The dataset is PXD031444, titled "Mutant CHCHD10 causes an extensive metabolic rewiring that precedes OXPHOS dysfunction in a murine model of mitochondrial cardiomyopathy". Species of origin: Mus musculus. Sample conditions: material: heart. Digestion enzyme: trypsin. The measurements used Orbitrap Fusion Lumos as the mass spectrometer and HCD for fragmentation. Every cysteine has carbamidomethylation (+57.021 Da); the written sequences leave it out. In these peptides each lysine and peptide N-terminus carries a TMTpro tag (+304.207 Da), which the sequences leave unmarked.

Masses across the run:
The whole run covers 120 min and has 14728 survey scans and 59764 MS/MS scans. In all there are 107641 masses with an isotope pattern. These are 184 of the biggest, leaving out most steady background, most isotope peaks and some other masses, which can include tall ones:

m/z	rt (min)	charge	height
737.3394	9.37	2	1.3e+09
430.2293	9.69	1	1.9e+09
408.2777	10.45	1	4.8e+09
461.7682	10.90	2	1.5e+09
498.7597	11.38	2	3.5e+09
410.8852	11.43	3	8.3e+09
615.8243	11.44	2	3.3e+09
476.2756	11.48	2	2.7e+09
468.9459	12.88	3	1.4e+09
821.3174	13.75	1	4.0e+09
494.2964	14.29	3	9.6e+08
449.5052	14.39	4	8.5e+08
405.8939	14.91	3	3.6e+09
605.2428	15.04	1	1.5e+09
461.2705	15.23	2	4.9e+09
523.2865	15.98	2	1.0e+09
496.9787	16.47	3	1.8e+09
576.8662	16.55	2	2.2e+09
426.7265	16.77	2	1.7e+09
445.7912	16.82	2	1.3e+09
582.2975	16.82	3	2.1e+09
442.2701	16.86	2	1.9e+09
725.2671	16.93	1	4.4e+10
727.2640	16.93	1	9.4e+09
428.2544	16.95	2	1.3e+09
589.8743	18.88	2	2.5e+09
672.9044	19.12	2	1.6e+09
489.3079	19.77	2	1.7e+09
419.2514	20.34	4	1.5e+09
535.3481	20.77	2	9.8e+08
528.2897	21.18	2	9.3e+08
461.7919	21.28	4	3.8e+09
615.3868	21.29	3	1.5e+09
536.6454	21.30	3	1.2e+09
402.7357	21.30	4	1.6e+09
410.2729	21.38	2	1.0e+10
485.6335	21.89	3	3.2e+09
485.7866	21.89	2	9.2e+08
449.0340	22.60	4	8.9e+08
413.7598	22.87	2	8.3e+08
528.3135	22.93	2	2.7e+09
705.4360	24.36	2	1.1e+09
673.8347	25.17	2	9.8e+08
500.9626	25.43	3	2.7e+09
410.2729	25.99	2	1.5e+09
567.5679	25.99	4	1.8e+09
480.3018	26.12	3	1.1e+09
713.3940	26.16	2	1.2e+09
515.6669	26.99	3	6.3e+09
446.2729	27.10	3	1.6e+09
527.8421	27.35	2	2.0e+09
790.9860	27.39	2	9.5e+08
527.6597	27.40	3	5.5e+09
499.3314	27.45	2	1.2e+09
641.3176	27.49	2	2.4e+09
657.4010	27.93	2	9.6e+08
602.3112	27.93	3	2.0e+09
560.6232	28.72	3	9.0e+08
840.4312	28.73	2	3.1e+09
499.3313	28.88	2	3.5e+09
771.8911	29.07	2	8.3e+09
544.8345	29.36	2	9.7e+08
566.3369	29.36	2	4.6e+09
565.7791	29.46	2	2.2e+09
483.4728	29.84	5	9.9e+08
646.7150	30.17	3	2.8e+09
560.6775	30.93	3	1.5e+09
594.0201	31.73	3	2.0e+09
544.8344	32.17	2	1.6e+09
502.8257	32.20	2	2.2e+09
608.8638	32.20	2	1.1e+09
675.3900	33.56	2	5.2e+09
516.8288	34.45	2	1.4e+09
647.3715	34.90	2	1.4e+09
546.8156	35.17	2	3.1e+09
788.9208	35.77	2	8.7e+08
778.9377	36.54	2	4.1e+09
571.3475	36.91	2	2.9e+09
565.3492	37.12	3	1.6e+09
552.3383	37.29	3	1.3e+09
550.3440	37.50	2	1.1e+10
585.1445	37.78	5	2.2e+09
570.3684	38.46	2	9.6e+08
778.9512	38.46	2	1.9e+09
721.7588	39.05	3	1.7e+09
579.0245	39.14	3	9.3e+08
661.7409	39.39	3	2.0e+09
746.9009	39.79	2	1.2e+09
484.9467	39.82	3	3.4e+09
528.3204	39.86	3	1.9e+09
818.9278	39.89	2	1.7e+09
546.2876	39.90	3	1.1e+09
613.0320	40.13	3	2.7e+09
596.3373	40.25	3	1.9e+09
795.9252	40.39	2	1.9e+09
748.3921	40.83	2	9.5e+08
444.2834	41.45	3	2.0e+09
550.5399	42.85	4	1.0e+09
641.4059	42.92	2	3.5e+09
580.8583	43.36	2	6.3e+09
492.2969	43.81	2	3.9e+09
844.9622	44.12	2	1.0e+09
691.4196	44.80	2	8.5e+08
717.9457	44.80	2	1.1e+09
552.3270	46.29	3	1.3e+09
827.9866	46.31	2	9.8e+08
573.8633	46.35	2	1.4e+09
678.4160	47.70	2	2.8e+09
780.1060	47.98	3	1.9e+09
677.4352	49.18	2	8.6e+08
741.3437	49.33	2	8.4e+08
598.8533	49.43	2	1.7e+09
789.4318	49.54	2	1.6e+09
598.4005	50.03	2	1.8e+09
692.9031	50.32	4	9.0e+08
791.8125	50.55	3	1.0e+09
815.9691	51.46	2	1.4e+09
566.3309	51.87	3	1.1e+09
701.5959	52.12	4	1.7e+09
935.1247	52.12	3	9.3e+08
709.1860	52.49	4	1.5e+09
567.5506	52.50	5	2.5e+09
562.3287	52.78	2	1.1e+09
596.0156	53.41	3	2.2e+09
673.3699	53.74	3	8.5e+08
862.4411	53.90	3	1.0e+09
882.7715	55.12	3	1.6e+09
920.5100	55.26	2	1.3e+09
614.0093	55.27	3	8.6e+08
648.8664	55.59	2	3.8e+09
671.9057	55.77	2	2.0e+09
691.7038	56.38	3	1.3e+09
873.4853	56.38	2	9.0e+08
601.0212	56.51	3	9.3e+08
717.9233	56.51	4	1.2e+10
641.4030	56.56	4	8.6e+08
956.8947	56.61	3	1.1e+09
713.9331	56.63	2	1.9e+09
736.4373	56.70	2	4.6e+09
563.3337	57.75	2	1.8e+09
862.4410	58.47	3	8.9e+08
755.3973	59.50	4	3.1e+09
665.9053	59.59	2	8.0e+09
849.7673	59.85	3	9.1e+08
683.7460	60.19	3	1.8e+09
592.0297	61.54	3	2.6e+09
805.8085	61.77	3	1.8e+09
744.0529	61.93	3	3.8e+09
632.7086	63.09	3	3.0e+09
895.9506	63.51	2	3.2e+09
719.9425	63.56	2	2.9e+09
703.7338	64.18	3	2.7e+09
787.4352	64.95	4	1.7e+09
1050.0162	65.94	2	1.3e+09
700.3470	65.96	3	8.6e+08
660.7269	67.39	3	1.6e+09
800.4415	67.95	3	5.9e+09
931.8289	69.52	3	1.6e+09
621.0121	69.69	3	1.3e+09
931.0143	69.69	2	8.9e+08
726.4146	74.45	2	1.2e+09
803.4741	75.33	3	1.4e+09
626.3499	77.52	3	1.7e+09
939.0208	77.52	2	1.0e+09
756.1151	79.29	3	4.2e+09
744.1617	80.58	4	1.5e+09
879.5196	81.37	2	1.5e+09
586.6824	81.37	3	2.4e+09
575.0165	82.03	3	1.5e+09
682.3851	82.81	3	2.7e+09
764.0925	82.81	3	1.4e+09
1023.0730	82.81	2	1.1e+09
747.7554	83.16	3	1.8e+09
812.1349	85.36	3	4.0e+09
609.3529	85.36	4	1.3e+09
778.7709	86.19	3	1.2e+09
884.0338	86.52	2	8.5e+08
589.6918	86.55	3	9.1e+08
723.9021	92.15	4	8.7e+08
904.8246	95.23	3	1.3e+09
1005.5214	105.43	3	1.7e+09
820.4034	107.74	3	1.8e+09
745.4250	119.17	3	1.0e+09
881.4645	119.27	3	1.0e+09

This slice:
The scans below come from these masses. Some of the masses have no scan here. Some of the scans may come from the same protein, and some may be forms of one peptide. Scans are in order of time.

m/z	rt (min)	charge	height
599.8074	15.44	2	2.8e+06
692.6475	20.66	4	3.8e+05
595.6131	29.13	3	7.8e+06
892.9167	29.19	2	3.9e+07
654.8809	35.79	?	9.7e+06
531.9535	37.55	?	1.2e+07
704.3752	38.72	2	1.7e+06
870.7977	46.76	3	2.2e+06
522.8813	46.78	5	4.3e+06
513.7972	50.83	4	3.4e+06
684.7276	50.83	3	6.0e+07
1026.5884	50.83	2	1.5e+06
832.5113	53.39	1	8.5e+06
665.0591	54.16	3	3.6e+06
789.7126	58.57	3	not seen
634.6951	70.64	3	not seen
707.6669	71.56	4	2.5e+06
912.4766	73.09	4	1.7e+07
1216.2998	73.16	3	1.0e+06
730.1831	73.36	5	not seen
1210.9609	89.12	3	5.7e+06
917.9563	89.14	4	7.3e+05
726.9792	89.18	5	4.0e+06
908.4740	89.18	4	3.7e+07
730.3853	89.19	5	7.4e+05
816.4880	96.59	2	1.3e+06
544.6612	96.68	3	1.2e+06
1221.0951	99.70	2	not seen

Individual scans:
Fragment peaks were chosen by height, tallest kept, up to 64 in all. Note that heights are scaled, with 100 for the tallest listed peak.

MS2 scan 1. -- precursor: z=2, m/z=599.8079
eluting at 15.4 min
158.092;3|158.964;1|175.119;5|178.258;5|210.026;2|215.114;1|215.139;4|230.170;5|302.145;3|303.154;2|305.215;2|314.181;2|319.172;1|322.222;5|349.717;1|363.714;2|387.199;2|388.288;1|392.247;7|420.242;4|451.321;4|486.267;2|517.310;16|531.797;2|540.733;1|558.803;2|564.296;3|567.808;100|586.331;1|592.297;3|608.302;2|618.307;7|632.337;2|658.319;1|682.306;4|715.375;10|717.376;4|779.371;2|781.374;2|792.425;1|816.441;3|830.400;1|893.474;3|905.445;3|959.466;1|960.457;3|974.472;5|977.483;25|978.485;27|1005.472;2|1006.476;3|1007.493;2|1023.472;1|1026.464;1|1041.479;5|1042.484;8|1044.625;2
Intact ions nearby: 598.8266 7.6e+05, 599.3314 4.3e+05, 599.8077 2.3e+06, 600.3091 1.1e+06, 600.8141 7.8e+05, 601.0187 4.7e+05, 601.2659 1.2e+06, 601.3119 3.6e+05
Labelled peaks: 175.119 -> y1 | 319.172 -> y3 | 517.310 -> y5 | 632.337 -> y6 | 779.371 -> y7 | 420.242 -> b1 | 682.306 -> b3 | 781.374 -> b4 | 158.092 -> y1-NH3 | 215.114 -> y2-NH3 | 302.145 -> y3-NH3 | 715.375 -> y7-CH4SO | 618.307 -> b3-CH4SO | 717.376 -> b4-CH4SO | 816.441 -> b5-CH4SO | 1006.476 -> b7-H2O | 392.247 -> a1 | 567.808 -> precursor-CH4SO²⁺ | 305.215 -> whole tag
Rank 1: DM(ox)DVVSGR
Confidence in the match: 99%
Source protein: Fibulin-5 (Fbln5, Q9WVH9)

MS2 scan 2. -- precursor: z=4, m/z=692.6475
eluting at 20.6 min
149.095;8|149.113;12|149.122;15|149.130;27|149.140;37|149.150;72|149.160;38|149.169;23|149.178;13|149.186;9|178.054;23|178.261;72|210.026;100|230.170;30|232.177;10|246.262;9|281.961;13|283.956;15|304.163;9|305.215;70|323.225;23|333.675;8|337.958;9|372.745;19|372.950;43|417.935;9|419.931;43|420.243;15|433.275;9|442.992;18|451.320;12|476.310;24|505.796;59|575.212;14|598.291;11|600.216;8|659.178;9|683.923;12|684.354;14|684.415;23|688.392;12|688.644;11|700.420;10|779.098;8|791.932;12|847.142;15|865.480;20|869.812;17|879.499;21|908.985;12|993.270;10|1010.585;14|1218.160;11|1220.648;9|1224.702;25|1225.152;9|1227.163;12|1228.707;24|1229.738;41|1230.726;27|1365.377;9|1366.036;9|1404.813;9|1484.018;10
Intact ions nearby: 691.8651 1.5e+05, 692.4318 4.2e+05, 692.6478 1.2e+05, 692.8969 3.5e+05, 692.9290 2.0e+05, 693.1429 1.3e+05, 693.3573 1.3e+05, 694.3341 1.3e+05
Labelled peaks: 451.320 -> y1 | 372.745 -> y3²⁺ | 1010.585 -> y5 | 505.796 -> y5²⁺ | 791.932 -> y10²⁺ | 908.985 -> y12²⁺ | 420.243 -> b1 | 476.310 -> b3²⁺ | 879.499 -> b10²⁺ | 688.392 -> precursor-NH3⁴⁺ | 305.215 -> whole tag | 688.644 -> precursor-NH3⁴⁺ iso1
Rank 1: DVKPHNVMIDHEHRK
Confidence in the match: 90%
Source protein: Casein kinase II subunit alpha (Csnk2a1, Q60737)

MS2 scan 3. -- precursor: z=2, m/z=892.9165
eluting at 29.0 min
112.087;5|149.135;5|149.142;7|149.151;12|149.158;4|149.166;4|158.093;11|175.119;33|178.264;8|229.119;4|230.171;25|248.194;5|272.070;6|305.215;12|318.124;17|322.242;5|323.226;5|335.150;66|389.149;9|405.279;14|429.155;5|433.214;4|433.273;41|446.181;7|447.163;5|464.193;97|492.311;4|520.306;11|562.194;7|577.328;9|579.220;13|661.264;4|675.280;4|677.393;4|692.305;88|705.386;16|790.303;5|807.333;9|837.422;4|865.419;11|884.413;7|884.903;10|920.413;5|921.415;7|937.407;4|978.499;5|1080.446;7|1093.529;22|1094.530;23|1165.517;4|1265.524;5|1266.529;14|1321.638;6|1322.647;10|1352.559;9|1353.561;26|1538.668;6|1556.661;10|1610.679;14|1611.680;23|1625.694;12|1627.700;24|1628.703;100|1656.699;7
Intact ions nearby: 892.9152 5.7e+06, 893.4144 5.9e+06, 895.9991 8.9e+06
Labelled peaks: 175.119 -> y1 | 335.150 -> y2 | 464.193 -> y3 | 579.220 -> y4 | 692.305 -> y5 | 807.333 -> y6 | 920.413 -> y7 | 1080.446 -> y8 | 1265.524 -> y10 | 1352.559 -> y11 | 433.273 -> b1 | 520.306 -> b2 | 577.328 -> b3 | 705.386 -> b4 | 865.419 -> b5 | 978.499 -> b6 | 1093.529 -> b7 | 1321.638 -> b9 | 158.093 -> y1-NH3 | 318.124 -> y2-NH3 | 446.181 -> y3-H2O | 447.163 -> y3-NH3 | 562.194 -> y4-NH3 | 675.280 -> y5-NH3 | 790.303 -> y6-NH3 | 405.279 -> a1 | 492.311 -> a2 | 677.393 -> a4 | 837.422 -> a5 | 229.119 -> int. LD | 389.149 -> int. CLD | 112.087 -> immonium R-NH3 | 305.215 -> whole tag | 1094.530 -> b7 iso1
Rank 1: QSGQCLDIDECR
Confidence in the match: 99%
Source protein: Fibulin-5 (Fbln5, Q9WVH9)

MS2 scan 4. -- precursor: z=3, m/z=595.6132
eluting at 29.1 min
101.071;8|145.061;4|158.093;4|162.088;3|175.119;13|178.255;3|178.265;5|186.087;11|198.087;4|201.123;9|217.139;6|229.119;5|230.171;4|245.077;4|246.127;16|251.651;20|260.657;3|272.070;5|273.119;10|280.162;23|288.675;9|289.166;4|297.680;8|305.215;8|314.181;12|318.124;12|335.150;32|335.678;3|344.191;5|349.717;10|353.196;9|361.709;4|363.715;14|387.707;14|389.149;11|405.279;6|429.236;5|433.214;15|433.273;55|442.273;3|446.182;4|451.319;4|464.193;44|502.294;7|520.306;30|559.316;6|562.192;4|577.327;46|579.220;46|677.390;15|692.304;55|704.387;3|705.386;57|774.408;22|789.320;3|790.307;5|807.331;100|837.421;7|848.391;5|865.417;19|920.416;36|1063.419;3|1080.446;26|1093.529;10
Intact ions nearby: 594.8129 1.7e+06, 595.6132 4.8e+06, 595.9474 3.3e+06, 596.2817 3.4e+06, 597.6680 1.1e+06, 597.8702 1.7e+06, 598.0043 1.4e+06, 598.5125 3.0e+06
The same neutral mass as scan 3, at another charge and at about the same time. The peaks in common include that scan's y1, y2, y3, y4, y5, y6, y7 and y8.
Labelled peaks: 175.119 -> y1 | 335.150 -> y2 | 464.193 -> y3 | 579.220 -> y4 | 692.304 -> y5 | 807.331 -> y6 | 920.416 -> y7 | 1080.446 -> y8 | 433.273 -> b1 | 520.306 -> b2 | 577.327 -> b3 | 705.386 -> b4 | 865.417 -> b5 | 1093.529 -> b7 | 158.093 -> y1-NH3 | 318.124 -> y2-NH3 | 446.182 -> y3-H2O | 562.192 -> y4-NH3 | 789.320 -> y6-H2O | 790.307 -> y6-NH3 | 1063.419 -> y8-NH3 | 502.294 -> b2-H2O | 559.316 -> b3-H2O | 848.391 -> b5-NH3 | 405.279 -> a1 | 677.390 -> a4 | 837.421 -> a5 | 145.061 -> int. SG | 186.087 -> int. GQ | 201.123 -> int. LD-CO | 229.119 -> int. LD | 245.077 -> int. DE | 273.119 -> int. SGQ | 389.149 -> int. CLD | 101.071 -> immonium Q | 305.215 -> whole tag
Rank 1: QSGQCLDIDECR
Confidence in the match: 99%
Source protein: Fibulin-5 (Fbln5, Q9WVH9)

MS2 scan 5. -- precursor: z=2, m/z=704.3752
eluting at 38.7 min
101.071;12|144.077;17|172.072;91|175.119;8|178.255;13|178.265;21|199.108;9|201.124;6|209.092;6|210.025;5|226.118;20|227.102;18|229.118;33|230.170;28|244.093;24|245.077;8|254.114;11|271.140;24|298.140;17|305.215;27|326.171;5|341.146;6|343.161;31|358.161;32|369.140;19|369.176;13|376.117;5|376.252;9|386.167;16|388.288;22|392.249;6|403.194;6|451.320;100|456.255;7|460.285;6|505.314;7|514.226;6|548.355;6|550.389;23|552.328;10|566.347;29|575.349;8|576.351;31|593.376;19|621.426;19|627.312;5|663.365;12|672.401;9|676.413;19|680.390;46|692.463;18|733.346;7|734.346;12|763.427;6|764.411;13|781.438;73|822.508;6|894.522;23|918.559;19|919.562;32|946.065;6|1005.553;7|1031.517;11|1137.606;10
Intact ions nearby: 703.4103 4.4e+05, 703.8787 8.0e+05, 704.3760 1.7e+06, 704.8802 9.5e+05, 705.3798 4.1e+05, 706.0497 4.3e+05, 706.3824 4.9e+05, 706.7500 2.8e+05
Labelled peaks: none made
Rank 1: unidentified

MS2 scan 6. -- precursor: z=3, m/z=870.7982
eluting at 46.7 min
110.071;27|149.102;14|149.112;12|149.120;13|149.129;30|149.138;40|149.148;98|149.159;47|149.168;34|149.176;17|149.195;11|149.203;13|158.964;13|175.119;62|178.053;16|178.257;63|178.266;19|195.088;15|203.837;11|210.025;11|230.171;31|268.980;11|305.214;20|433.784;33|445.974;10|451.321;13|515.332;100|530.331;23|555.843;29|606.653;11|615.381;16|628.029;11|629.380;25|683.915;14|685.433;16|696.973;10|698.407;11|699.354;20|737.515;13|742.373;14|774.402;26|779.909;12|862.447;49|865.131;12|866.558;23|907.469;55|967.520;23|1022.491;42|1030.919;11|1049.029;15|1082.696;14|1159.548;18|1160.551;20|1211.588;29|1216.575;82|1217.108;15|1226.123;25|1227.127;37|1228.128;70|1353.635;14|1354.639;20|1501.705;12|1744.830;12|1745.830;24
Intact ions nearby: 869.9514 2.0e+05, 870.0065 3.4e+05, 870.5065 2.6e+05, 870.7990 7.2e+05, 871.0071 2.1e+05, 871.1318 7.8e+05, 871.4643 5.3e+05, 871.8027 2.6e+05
Labelled peaks: 175.119 -> y1 | 515.332 -> y4 | 907.469 -> y7 | 1022.491 -> y8 | 1159.548 -> y9 | 1216.575 -> y10 | 1353.635 -> y11 | 1744.830 -> y14 | 737.515 -> b1 | 866.558 -> b2 | 433.784 -> b2²⁺ | 555.843 -> b4²⁺ | 629.380 -> b5²⁺ | 865.131 -> precursor-NH3³⁺ | 110.071 -> immonium H | 305.214 -> whole tag | 1160.551 -> y9 iso1 | 1354.639 -> y11 iso1 | 1745.830 -> y14 iso1
Rank 1: KEPFFHGHDNYDQLVR
Confidence in the match: 99%
Source protein: Casein kinase II subunit alpha (Csnk2a1, Q60737)

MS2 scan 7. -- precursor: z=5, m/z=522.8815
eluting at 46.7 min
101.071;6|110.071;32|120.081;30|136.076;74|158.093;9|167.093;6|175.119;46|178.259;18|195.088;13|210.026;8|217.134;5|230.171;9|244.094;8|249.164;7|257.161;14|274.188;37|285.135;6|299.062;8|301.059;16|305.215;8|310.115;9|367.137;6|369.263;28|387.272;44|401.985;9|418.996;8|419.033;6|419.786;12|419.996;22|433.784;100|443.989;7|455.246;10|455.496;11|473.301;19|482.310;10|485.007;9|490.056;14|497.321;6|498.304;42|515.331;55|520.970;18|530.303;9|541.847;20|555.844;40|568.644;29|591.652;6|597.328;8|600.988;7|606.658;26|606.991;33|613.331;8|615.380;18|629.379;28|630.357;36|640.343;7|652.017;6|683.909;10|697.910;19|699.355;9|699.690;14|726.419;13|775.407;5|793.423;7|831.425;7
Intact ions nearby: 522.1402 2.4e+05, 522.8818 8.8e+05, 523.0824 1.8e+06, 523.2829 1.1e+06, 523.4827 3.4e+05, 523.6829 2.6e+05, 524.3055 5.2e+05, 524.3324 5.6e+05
Same neutral mass as scan 6, at another charge and at about the same time. Recurring here: scan 6's b2²⁺, b4²⁺, b5²⁺, y1 and y4.
Labelled peaks: 175.119 -> y1 | 274.188 -> y2 | 387.272 -> y3 | 515.331 -> y4 | 630.357 -> y5 | 793.423 -> y6 | 369.263 -> b1²⁺ | 433.784 -> b2²⁺ | 482.310 -> b3²⁺ | 555.844 -> b4²⁺ | 629.379 -> b5²⁺ | 697.910 -> b6²⁺ | 726.419 -> b7²⁺ | 530.303 -> b8³⁺ | 568.644 -> b9³⁺ | 606.658 -> b10³⁺ | 699.355 -> b12³⁺ | 158.093 -> y1-NH3 | 257.161 -> y2-NH3 | 497.321 -> y4-H2O | 498.304 -> y4-NH3 | 613.331 -> y5-NH3 | 775.407 -> y6-H2O | 473.301 -> b3-H2O²⁺ | 167.093 -> int. HG-CO | 195.088 -> int. HG | 244.094 -> int. DQ | 285.135 -> int. FH | 310.115 -> int. GHD | 367.137 -> int. HDN | 101.071 -> immonium Q | 110.071 -> immonium H | 120.081 -> immonium F | 136.076 -> immonium Y | 305.215 -> whole tag | 606.991 -> b10³⁺ iso1 | 699.690 -> b12³⁺ iso1
Rank 1: KEPFFHGHDNYDQLVR
Confidence in the match: 99%
Source protein: Casein kinase II subunit alpha (Csnk2a1, Q60737)

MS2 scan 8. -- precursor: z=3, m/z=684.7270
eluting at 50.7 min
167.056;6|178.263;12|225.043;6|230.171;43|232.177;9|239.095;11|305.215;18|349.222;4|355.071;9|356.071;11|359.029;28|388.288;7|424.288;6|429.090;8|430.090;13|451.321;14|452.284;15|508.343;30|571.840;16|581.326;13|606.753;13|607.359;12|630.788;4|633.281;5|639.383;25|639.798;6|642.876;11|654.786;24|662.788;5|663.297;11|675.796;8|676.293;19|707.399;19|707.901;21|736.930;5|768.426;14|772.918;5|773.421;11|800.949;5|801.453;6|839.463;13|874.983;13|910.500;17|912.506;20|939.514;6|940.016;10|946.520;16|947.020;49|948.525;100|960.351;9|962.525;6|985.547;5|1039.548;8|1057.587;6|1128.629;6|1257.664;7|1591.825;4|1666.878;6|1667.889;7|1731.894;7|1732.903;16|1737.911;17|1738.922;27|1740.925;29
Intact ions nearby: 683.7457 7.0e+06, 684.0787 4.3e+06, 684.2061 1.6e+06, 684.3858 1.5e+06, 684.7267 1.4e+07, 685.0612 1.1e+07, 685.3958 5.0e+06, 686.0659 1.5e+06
Labelled peaks: 451.321 -> y1 | 508.343 -> y2 | 639.383 -> y3 | 768.426 -> y4 | 839.463 -> y5 | 910.500 -> y6 | 1039.548 -> y7 | 800.949 -> y9²⁺ | 452.284 -> b1 | 581.326 -> b2 | 571.840 -> b4²⁺ | 607.359 -> b5²⁺ | 642.876 -> b6²⁺ | 707.399 -> b7²⁺ | 772.918 -> b8²⁺ | 424.288 -> a1 | 305.215 -> whole tag | 707.901 -> b7²⁺ iso1 | 801.453 -> y9²⁺ iso1
Rank 1: FEKEAAEMGK
Confidence in the match: 99%
Source protein: Elongation factor 1-alpha 2 (Eef1a2, P62631) (or a close relative)

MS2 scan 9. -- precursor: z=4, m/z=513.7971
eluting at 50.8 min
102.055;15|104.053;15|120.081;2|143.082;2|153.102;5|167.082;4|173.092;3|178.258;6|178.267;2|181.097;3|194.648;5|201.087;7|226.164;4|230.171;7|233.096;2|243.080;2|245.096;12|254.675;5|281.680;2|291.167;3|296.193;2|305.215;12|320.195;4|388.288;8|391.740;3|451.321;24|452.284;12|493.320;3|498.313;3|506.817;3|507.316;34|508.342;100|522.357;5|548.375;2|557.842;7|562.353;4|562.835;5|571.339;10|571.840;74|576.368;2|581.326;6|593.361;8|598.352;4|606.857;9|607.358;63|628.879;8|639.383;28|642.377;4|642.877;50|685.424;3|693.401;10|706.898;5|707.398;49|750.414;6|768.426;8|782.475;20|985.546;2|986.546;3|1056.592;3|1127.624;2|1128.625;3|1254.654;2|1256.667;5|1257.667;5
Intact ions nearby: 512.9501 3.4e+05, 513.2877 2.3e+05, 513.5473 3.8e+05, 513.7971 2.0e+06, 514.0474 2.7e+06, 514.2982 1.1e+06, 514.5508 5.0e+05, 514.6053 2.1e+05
The same neutral mass as scan 8, in a different charge state and at about the same time. Recurring here: scan 8's b4²⁺, b5²⁺, b6²⁺, b7²⁺, y1, y2, y3 and y4.
Labelled peaks: 451.321 -> y1 | 226.164 -> y1²⁺ | 508.342 -> y2 | 254.675 -> y2²⁺ | 639.383 -> y3 | 320.195 -> y3²⁺ | 768.426 -> y4 | 452.284 -> b1 | 581.326 -> b2 | 507.316 -> b3²⁺ | 571.840 -> b4²⁺ | 607.358 -> b5²⁺ | 642.877 -> b6²⁺ | 707.398 -> b7²⁺ | 750.414 -> y4-H2O | 498.313 -> b3-H2O²⁺ | 562.835 -> b4-H2O²⁺ | 598.352 -> b5-H2O²⁺ | 143.082 -> int. AA | 173.092 -> int. EA-CO | 201.087 -> int. EA | 562.353 -> int. EK | 102.055 -> immonium E | 104.053 -> immonium M | 120.081 -> immonium F | 305.215 -> whole tag
Rank 1: FEKEAAEMGK
Confidence in the match: 99%
Source protein: Elongation factor 1-alpha 2 (Eef1a2, P62631) (or a close relative)

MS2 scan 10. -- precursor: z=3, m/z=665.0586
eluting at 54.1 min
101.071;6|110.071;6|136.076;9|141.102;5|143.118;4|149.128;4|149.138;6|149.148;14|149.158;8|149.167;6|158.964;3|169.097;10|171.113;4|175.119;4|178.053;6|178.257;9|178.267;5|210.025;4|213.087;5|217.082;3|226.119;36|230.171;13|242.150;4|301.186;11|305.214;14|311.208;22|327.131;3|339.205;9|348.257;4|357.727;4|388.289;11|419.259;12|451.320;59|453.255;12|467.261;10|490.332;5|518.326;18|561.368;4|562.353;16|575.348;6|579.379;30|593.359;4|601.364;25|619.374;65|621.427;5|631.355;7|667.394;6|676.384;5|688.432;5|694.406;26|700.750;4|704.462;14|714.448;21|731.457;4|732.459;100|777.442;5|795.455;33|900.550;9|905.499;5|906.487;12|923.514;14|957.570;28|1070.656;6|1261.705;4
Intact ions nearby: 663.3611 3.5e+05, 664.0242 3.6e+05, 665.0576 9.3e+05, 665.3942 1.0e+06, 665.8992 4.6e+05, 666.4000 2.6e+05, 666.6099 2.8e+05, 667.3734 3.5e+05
Labelled peaks: none made
Rank 1: unassigned

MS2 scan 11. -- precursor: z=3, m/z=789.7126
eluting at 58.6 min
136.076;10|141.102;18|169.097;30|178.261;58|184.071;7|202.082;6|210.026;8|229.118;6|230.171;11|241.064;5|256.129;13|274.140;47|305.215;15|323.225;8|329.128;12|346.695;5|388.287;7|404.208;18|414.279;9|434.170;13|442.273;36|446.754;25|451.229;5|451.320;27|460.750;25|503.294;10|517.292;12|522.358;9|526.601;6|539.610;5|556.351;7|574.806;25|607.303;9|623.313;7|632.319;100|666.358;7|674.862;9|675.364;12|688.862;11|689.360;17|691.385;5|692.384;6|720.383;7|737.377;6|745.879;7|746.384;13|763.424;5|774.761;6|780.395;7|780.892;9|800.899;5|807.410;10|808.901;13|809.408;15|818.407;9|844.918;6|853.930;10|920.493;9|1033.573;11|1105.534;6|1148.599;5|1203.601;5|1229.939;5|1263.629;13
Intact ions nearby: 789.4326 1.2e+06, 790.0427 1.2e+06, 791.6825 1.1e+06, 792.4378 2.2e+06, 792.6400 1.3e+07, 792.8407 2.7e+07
Labelled peaks: 274.140 -> y3 | 434.170 -> y4 | 442.273 -> b1 | 692.384 -> b3 | 346.695 -> b3²⁺ | 807.410 -> b4 | 404.208 -> b4²⁺ | 920.493 -> b5 | 460.750 -> b5²⁺ | 1033.573 -> b6 | 517.292 -> b6²⁺ | 1148.599 -> b7 | 574.806 -> b7²⁺ | 1263.629 -> b8 | 632.319 -> b8²⁺ | 688.862 -> b9²⁺ | 745.879 -> b10²⁺ | 256.129 -> y3-H2O | 623.313 -> b8-H2O²⁺ | 737.377 -> b10-NH3²⁺ | 780.395 -> b11-H2O²⁺ | 780.892 -> b11-NH3²⁺ | 808.901 -> b12-H2O²⁺ | 844.918 -> b13-NH3²⁺ | 414.279 -> a1 | 141.102 -> int. PA-CO | 169.097 -> int. PA | 184.071 -> int. NS-H2O | 202.082 -> int. NS | 229.118 -> int. DI | 329.128 -> int. CPA | 305.215 -> whole tag | 689.360 -> b9²⁺ iso1 | 746.384 -> b10²⁺ iso1 | 809.408 -> b12-H2O²⁺ iso1
Rank 1: HPH(ox)DIIDDINSGAVECPAS
Confidence in the match: 50%
Other candidates: HP(ox)HDIIDDINSGAVECPAS (25%)
The peaks do not settle the modification site.
Source protein: Large ribosomal subunit protein uL11 (Rpl12, P35979), if the peptide is right

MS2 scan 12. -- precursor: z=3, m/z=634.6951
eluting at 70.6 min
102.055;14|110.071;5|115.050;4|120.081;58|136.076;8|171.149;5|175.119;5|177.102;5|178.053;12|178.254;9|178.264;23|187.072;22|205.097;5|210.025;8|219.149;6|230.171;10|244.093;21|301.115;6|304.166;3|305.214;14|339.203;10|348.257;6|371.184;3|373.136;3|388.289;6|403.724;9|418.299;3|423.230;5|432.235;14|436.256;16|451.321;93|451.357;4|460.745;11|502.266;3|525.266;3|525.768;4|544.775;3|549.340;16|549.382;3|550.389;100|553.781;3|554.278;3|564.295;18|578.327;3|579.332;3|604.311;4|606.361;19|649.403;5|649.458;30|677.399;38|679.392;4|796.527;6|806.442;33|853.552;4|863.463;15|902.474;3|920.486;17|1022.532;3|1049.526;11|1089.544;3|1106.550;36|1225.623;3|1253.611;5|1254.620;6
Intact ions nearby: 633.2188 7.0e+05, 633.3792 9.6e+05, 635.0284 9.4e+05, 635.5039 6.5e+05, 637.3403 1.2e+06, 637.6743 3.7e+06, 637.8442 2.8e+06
Labelled peaks: 451.321 -> y1 | 550.389 -> y2 | 649.458 -> y3 | 796.527 -> y4 | 853.552 -> y5 | 436.256 -> b1 | 549.340 -> b2 | 606.361 -> b3 | 677.399 -> b4 | 806.442 -> b5 | 863.463 -> b6 | 920.486 -> b7 | 1049.526 -> b8 | 1106.550 -> b9 | 1253.611 -> b10 | 902.474 -> b7-H2O | 649.403 -> a4 | 1225.623 -> a10 | 115.050 -> int. GG | 177.102 -> int. GF-CO | 187.072 -> int. EG | 205.097 -> int. GF | 244.093 -> int. EGG | 301.115 -> int. GGEG | 304.166 -> int. GFV | 373.136 -> int. EGGE | 102.055 -> immonium E | 120.081 -> immonium F | 305.214 -> whole tag | 1254.620 -> b10 iso1
Rank 1: MLGAEGGEGFVVK
Confidence in the match: 99%
Source protein: Heterogeneous nuclear ribonucleoprotein H (Hnrnph1, O35737)

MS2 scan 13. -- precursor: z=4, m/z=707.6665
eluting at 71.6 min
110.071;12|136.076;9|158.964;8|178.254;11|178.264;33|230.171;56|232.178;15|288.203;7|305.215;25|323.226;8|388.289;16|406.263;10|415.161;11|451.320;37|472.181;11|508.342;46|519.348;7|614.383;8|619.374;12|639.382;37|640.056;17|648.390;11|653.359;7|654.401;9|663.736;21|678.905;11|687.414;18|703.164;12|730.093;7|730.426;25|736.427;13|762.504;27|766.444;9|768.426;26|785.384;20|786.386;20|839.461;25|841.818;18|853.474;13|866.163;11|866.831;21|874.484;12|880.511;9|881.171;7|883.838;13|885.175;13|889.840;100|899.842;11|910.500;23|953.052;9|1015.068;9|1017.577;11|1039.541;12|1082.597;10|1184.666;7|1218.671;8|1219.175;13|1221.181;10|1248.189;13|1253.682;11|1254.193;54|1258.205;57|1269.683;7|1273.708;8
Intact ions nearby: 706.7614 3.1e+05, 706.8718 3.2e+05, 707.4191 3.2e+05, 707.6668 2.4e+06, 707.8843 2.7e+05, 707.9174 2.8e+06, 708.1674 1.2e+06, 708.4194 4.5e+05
Relative to scan 9, the neutral mass is about 775.48 Da heavier. Shared peaks include that scan's y1, y2, y3 and y4.
Labelled peaks: 451.320 -> y1 | 508.342 -> y2 | 639.382 -> y3 | 768.426 -> y4 | 839.461 -> y5 | 910.500 -> y6 | 1039.541 -> y7 | 736.427 -> y8²⁺ | 874.484 -> y10²⁺ | 406.263 -> b1 | 519.348 -> b2 | 648.390 -> b3 | 614.383 -> b5²⁺ | 678.905 -> b6²⁺ | 640.056 -> b8³⁺ | 663.736 -> b9³⁺ | 687.414 -> b10³⁺ | 730.426 -> b11³⁺ | 703.164 -> precursor-H2O⁴⁺ | 305.215 -> whole tag
Rank 1: TIEKFEKEAAEMGK
Confidence in the match: 99%
Source protein: Elongation factor 1-alpha 2 (Eef1a2, P62631) (or a close relative)

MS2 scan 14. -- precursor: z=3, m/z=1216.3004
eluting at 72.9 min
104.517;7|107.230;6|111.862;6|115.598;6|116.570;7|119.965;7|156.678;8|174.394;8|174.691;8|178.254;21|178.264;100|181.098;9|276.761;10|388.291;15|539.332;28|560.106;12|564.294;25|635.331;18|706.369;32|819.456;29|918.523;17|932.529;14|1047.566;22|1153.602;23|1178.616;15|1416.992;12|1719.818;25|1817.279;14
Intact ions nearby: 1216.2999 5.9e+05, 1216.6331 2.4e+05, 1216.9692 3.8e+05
Labelled peaks: 539.332 -> y5 | 564.294 -> b3 | 635.331 -> b4 | 706.369 -> b5 | 819.456 -> b6 | 918.523 -> b7 | 1047.566 -> b8 | 1178.616 -> b9 | 932.529 -> b13²⁺ | 1719.818 -> y15-CH4SO
Rank 1: SGDAAIVEMVPGKPM(ox)CVESFSQYPPLGR
Confidence in the match: 90%
Source protein: Elongation factor 1-alpha 2 (Eef1a2, P62631)

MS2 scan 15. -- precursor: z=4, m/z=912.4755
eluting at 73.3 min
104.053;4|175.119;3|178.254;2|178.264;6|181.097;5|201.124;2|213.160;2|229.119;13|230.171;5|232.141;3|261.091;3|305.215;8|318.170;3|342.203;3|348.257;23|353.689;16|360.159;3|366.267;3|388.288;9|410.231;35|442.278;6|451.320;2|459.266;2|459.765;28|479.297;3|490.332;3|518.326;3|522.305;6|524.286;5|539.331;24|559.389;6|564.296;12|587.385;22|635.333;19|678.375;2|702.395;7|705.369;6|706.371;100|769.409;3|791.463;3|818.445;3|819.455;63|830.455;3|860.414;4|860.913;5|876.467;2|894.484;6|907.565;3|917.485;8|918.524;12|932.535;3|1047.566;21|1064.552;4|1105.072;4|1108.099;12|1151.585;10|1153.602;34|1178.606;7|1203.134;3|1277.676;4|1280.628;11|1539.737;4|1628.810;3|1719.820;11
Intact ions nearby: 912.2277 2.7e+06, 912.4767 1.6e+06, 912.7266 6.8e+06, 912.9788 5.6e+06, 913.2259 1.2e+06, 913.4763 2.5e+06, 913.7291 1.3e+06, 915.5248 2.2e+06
Same neutral mass as scan 14, at another charge and at about the same time. Recurring here: that scan's b4, b5, b6, b7, b8, b9, b13²⁺ and y5.
Labelled peaks: 175.119 -> y1 | 232.141 -> y2 | 442.278 -> y4 | 539.331 -> y5 | 702.395 -> y6 | 830.455 -> y7 | 917.485 -> y8 | 1064.552 -> y9 | 1151.585 -> y10 | 1280.628 -> y11 | 1539.737 -> y13 | 564.296 -> b3 | 635.333 -> b4 | 706.371 -> b5 | 819.455 -> b6 | 918.524 -> b7 | 1047.566 -> b8 | 1178.606 -> b9 | 1277.676 -> b10 | 932.535 -> b13²⁺ | 522.305 -> y5-NH3 | 1719.820 -> y15-CH4SO | 678.375 -> a5 | 791.463 -> a6 | 201.124 -> int. VE-CO | 213.160 -> int. IV | 229.119 -> int. VE | 261.091 -> int. EM | 342.203 -> int. IVE | 360.159 -> int. VEM | 490.332 -> int. GK | 587.385 -> int. PGK | 104.053 -> immonium M | 305.215 -> whole tag
Rank 1: SGDAAIVEMVPGKPM(ox)CVESFSQYPPLGR
Confidence in the match: 99%
Source protein: Elongation factor 1-alpha 2 (Eef1a2, P62631)

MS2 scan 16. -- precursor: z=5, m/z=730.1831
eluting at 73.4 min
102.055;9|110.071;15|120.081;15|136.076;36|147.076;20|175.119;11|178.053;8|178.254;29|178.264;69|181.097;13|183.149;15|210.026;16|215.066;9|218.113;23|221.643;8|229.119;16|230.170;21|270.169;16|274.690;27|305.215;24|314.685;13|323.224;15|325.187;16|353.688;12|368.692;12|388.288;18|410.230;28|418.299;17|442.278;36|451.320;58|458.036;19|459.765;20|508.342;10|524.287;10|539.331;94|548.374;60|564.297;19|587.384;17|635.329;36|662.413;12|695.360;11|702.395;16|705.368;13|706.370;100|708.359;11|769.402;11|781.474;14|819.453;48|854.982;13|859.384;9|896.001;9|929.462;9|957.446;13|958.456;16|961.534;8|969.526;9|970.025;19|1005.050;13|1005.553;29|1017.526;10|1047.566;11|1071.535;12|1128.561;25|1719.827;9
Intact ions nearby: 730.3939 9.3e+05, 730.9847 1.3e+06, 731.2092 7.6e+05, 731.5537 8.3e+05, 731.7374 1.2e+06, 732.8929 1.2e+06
Same neutral mass as scan 14, at another charge and at about the same time. The peaks in common include that scan's b3, b4, b5, b6, b8 and y5.
Labelled peaks: 175.119 -> y1 | 442.278 -> y4 | 221.643 -> y4²⁺ | 539.331 -> y5 | 270.169 -> y5²⁺ | 702.395 -> y6 | 564.297 -> b3 | 635.329 -> b4 | 706.370 -> b5 | 819.453 -> b6 | 1047.566 -> b8 | 1719.827 -> y15-CH4SO | 1128.561 -> y17-NH3²⁺ | 587.384 -> int. PGK | 102.055 -> immonium E | 120.081 -> immonium F | 136.076 -> immonium Y | 305.215 -> whole tag
Rank 1: SGDAAIVEMVPGKPM(ox)CVESFSQYPPLGR
Confidence in the match: 50%
Other candidates: SGDAAIVEM(ox)VPGKPMCVESFSQYPPLGR (35%)
The peaks do not settle the modification site.
Source protein: Elongation factor 1-alpha 2 (Eef1a2, P62631)

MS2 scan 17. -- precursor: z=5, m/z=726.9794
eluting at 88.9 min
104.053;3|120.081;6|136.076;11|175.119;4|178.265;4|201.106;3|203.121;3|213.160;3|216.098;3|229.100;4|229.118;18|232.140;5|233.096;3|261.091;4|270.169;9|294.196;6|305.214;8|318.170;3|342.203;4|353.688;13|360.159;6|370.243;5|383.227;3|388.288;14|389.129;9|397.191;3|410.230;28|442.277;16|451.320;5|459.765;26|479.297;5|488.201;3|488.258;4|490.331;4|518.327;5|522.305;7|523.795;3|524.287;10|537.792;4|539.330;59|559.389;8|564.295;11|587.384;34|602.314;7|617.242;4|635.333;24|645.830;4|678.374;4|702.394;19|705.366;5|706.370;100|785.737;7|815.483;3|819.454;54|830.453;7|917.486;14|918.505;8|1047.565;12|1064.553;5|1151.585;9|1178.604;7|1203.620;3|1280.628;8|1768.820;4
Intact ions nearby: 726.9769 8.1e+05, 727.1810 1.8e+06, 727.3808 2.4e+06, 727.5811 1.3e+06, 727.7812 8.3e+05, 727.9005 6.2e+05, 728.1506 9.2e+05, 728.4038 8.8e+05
Relative to scan 15, the neutral mass is about 16.01 Da lighter. Shared peaks include scan 15's y4, y5, y6, y7, y8, y9, y10 and y11.
Labelled peaks: 175.119 -> y1 | 232.140 -> y2 | 442.277 -> y4 | 539.330 -> y5 | 270.169 -> y5²⁺ | 702.394 -> y6 | 830.453 -> y7 | 917.486 -> y8 | 1064.553 -> y9 | 1151.585 -> y10 | 1280.628 -> y11 | 564.295 -> b3 | 635.333 -> b4 | 706.370 -> b5 | 819.454 -> b6 | 1047.565 -> b8 | 1178.604 -> b9 | 522.305 -> y5-NH3 | 678.374 -> a5 | 201.106 -> int. PM-CO | 213.160 -> int. IV | 216.098 -> int. SQ | 229.100 -> int. PM | 229.118 -> int. VE | 233.096 -> int. EM-CO | 261.091 -> int. EM | 342.203 -> int. IVE | 360.159 -> int. VEM | 389.129 -> int. PMC | 488.201 -> int. PMCV | 490.331 -> int. GK | 587.384 -> int. PGK | 617.242 -> int. PMCVE | 815.483 -> int. PGKPM | 104.053 -> immonium M | 120.081 -> immonium F | 136.076 -> immonium Y | 305.214 -> whole tag
Rank 1: SGDAAIVEMVPGKPMCVESFSQYPPLGR
Confidence in the match: 99%
Source protein: Elongation factor 1-alpha 2 (Eef1a2, P62631)

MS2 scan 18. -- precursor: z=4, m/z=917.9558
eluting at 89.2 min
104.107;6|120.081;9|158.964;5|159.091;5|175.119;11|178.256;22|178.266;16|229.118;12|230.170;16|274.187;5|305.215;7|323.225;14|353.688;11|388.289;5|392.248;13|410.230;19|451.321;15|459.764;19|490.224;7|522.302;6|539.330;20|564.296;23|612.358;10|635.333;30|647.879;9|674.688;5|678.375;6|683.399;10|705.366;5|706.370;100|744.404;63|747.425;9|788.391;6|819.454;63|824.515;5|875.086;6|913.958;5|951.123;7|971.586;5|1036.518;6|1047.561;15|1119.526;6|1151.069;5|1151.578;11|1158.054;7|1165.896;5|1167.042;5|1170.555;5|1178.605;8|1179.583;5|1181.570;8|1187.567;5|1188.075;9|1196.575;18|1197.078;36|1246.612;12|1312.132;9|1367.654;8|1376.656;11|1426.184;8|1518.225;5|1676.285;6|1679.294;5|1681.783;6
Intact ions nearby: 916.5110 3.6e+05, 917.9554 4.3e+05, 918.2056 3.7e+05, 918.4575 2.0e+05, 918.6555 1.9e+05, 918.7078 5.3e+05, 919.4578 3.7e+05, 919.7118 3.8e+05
Labelled peaks: 175.119 -> y1 | 539.330 -> y5 | 1151.578 -> y10 | 1119.526 -> y16²⁺ | 1196.575 -> y18²⁺ | 392.248 -> b1 | 564.296 -> b3 | 635.333 -> b4 | 706.370 -> b5 | 819.454 -> b6 | 1047.561 -> b8 | 1178.605 -> b9 | 1376.656 -> b20²⁺ | 522.302 -> y5-NH3 | 1187.567 -> y18-H2O²⁺ | 1188.075 -> y18-NH3²⁺ | 1367.654 -> b20-H2O²⁺ | 678.375 -> a5 | 229.118 -> int. VE | 120.081 -> immonium F | 305.215 -> whole tag | 1197.078 -> y18²⁺ iso1
Rank 1: SGDAAIVEMVPGKPMCVESFSQYPPLGR with a calcium ion in place of two protons (+37.947 Da); the site is not settled
Confidence in the match: 40%
Source protein: Elongation factor 1-alpha 2 (Eef1a2, P62631), if the peptide is right

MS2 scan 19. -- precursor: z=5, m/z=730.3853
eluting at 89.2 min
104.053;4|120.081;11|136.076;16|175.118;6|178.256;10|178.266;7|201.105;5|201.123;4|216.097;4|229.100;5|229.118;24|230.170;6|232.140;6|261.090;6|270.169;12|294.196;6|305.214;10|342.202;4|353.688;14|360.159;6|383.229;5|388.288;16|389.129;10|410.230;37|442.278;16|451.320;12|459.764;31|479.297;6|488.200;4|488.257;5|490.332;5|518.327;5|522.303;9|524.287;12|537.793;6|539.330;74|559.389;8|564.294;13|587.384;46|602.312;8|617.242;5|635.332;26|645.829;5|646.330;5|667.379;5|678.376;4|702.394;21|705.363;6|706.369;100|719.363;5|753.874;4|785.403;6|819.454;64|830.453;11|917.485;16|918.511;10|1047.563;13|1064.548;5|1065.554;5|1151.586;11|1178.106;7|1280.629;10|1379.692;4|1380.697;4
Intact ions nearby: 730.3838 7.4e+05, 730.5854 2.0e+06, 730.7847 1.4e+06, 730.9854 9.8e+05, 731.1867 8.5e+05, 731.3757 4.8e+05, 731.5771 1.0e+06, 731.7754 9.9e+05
Labelled peaks: 175.118 -> y1 | 232.140 -> y2 | 442.278 -> y4 | 539.330 -> y5 | 270.169 -> y5²⁺ | 702.394 -> y6 | 830.453 -> y7 | 917.485 -> y8 | 1064.548 -> y9 | 1151.586 -> y10 | 1280.629 -> y11 | 1379.692 -> y12 | 564.294 -> b3 | 635.332 -> b4 | 706.369 -> b5 | 819.454 -> b6 | 1047.563 -> b8 | 522.303 -> y5-NH3 | 678.376 -> a5 | 201.123 -> int. VE-CO | 216.097 -> int. SQ | 229.118 -> int. VE | 261.090 -> int. EM | 342.202 -> int. IVE | 360.159 -> int. VEM | 490.332 -> int. GK | 587.384 -> int. PGK | 104.053 -> immonium M | 120.081 -> immonium F | 136.076 -> immonium Y | 305.214 -> whole tag | 1065.554 -> y9 iso1 | 1380.697 -> y12 iso1
Rank 1: SGDAAIVEMVPGKPM(ox)CVESFSQYPPLGR isolated at M+1
Confidence in the match: 35%
Other candidates: SGDAAIVEMVP(ox)GKPMCVESFSQYPPLGR isolated at M+1 (30%); SGDAAIVEM(ox)VPGKPMCVESFSQYPPLGR isolated at M+1 (20%)
The peaks do not settle the modification site.
Source protein: Elongation factor 1-alpha 2 (Eef1a2, P62631)

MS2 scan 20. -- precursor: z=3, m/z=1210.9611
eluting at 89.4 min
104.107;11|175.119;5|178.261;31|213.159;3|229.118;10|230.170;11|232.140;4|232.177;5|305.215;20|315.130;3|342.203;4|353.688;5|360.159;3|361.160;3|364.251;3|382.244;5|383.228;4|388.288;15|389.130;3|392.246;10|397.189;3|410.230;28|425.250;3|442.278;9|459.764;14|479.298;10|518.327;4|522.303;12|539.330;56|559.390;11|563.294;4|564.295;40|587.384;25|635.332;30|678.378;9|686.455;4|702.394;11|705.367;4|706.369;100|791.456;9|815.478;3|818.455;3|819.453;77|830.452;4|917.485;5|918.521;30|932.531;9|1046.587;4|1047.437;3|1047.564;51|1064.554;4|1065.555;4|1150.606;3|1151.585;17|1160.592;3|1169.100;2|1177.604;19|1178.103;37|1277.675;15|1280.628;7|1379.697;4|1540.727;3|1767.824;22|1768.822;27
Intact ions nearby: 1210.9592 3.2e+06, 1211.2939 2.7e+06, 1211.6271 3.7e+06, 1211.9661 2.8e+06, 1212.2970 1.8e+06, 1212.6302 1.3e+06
The same neutral mass as scan 17, at another charge and at about the same time. Shared peaks include that scan's y4, y5, y6, y7, y8, y9, y10 and y11.
Labelled peaks: 175.119 -> y1 | 232.140 -> y2 | 442.278 -> y4 | 539.330 -> y5 | 702.394 -> y6 | 830.452 -> y7 | 917.485 -> y8 | 1064.554 -> y9 | 1151.585 -> y10 | 1280.628 -> y11 | 1379.697 -> y12 | 1767.824 -> y15 | 1177.604 -> y18²⁺ | 392.246 -> b1 | 564.295 -> b3 | 635.332 -> b4 | 706.369 -> b5 | 819.453 -> b6 | 918.521 -> b7 | 1047.564 -> b8 | 1277.675 -> b10 | 932.531 -> b13²⁺ | 425.250 -> y4-NH3 | 522.303 -> y5-NH3 | 1160.592 -> b9-H2O | 364.251 -> a1 | 678.378 -> a5 | 791.456 -> a6 | 213.159 -> int. IV | 229.118 -> int. VE | 315.130 -> int. GDAA | 342.203 -> int. IVE | 360.159 -> int. VEM | 389.130 -> int. PMC | 587.384 -> int. PGK | 686.455 -> int. VPGK | 815.478 -> int. PGKPM | 305.215 -> whole tag | 1065.555 -> y9 iso1 | 1178.103 -> y18²⁺ iso1 | 1768.822 -> y15 iso1
Rank 1: SGDAAIVEMVPGKPMCVESFSQYPPLGR
Confidence in the match: 99%
Source protein: Elongation factor 1-alpha 2 (Eef1a2, P62631)

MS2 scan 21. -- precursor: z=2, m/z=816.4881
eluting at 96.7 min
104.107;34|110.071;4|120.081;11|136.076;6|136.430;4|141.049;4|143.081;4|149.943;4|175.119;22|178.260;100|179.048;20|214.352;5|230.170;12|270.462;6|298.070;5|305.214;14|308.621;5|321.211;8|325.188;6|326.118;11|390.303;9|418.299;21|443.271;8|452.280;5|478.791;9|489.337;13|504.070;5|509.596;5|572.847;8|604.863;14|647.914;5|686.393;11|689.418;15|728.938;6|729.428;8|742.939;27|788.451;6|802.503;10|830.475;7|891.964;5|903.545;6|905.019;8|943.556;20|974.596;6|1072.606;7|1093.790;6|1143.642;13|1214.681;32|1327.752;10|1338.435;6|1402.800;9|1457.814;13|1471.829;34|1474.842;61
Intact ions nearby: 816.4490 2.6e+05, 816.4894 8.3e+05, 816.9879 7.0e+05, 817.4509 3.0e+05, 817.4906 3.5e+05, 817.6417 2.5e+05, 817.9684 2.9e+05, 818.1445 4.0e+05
Labelled peaks: 175.119 -> y1 | 729.428 -> y7 | 830.475 -> y8 | 943.556 -> y9 | 1072.606 -> y10 | 1143.642 -> y11 | 1214.681 -> y12 | 418.299 -> b1 | 489.337 -> b2 | 689.418 -> b4 | 802.503 -> b5 | 903.545 -> b6 | 974.596 -> b7 | 390.303 -> a1 | 305.214 -> whole tag
Rank 1: LAAELTALGALER
Confidence in the match: 99%
Source protein: Family with sequence similarity 98, member C (Fam98c, E9PYD1)

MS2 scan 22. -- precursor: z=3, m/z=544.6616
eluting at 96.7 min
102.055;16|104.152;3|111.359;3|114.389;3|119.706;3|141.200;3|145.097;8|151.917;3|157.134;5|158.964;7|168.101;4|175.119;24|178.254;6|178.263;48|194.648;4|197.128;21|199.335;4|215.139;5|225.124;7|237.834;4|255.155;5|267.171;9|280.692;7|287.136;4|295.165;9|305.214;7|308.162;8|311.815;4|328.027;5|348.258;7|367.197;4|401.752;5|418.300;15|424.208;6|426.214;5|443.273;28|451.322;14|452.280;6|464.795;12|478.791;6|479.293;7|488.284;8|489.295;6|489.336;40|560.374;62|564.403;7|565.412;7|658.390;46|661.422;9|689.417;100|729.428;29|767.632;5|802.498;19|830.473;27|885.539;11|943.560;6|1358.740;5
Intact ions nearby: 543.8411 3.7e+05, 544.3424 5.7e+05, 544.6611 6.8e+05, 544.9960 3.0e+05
The same neutral mass as scan 21, at another charge and at about the same time. Recurring here: that scan's b1, b2, b4, b5, y1, y7, y8 and y9.
Labelled peaks: 175.119 -> y1 | 488.284 -> y4 | 658.390 -> y6 | 729.428 -> y7 | 830.473 -> y8 | 943.560 -> y9 | 418.300 -> b1 | 489.336 -> b2 | 560.374 -> b3 | 689.417 -> b4 | 802.498 -> b5 | 287.136 -> y2-NH3 | 885.539 -> b6-H2O | 661.422 -> a4 | 197.128 -> int. LT-H2O | 215.139 -> int. LT | 102.055 -> immonium E | 305.214 -> whole tag
Rank 1: LAAELTALGALER
Confidence in the match: 99%
Source protein: Family with sequence similarity 98, member C (Fam98c, E9PYD1)

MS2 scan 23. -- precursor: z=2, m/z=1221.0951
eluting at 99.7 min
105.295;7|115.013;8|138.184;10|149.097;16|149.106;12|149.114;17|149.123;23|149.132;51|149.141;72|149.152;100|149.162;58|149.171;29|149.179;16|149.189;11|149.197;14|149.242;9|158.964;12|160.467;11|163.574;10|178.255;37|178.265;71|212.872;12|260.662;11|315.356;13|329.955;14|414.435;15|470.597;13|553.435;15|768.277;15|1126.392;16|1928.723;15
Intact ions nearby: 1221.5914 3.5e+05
Labelled peaks: none made
Rank 1: none found

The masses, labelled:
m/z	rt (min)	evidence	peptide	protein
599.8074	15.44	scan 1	DM(ox)DVVSGR	Fbln5
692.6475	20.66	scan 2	DVKPHNVMIDHEHRK	Csnk2a1
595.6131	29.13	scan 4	QSGQCLDIDECR	Fbln5
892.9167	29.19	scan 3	QSGQCLDIDECR	Fbln5
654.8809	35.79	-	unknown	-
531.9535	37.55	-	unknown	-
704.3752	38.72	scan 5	unknown	-
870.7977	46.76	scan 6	KEPFFHGHDNYDQLVR	Csnk2a1
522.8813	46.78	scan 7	KEPFFHGHDNYDQLVR	Csnk2a1
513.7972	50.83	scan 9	FEKEAAEMGK	Eef1a2 (or a close relative)
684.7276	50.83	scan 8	FEKEAAEMGK	Eef1a2 (or a close relative)
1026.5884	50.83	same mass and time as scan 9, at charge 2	FEKEAAEMGK	Eef1a2 (or a close relative)
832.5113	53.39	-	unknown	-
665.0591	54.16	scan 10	unknown	-
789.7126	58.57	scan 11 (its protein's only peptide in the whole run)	HPH(ox)DIIDDINSGAVECPAS (uncertain)	Rpl12, if the peptide is right (rests on one peptide)
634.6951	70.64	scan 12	MLGAEGGEGFVVK	Hnrnph1
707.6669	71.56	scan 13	TIEKFEKEAAEMGK	Eef1a2 (or a close relative)
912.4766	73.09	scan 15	SGDAAIVEMVPGKPM(ox)CVESFSQYPPLGR	Eef1a2
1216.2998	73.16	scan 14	SGDAAIVEMVPGKPM(ox)CVESFSQYPPLGR	Eef1a2
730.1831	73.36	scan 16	SGDAAIVEMVPGKPM(ox)CVESFSQYPPLGR (site uncertain)	Eef1a2
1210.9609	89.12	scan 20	SGDAAIVEMVPGKPMCVESFSQYPPLGR	Eef1a2
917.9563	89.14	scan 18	SGDAAIVEMVPGKPMCVESFSQYPPLGR plus a calcium ion in place of two protons (+37.947 Da), site not determined (only a guess)	Eef1a2, if the peptide is right
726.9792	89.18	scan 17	SGDAAIVEMVPGKPMCVESFSQYPPLGR	Eef1a2
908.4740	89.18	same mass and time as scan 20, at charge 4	SGDAAIVEMVPGKPMCVESFSQYPPLGR	Eef1a2
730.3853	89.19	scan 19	SGDAAIVEMVPGKPM(ox)CVESFSQYPPLGR isolated at M+1 (site uncertain)	Eef1a2
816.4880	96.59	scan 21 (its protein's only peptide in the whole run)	LAAELTALGALER	Fam98c (rests on one peptide)
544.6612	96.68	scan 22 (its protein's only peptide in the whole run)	LAAELTALGALER	Fam98c (rests on one peptide)
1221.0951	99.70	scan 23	unknown	-

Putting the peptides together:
- Scans 1, 3 and 4: 2 peptides of Fibulin-5 (Fbln5, Q9WVH9). These scans cover residues 36-47 and 352-359 of its 448 residues.
- Scans 2, 6 and 7: 2 peptides of Casein kinase II subunit alpha (Csnk2a1, Q60737). These scans cover residues 156-170 and 229-244 of its 391 residues.
- Scans 8, 9, 13, 14, 15, 16, 17, 19 and 20: 3 peptides of Elongation factor 1-alpha 2 (Eef1a2, P62631). These scans cover residues 38-51 and 396-423 of its 463 residues. 2 of the peptides could also come from a close relative. Scan 18 may belong here too.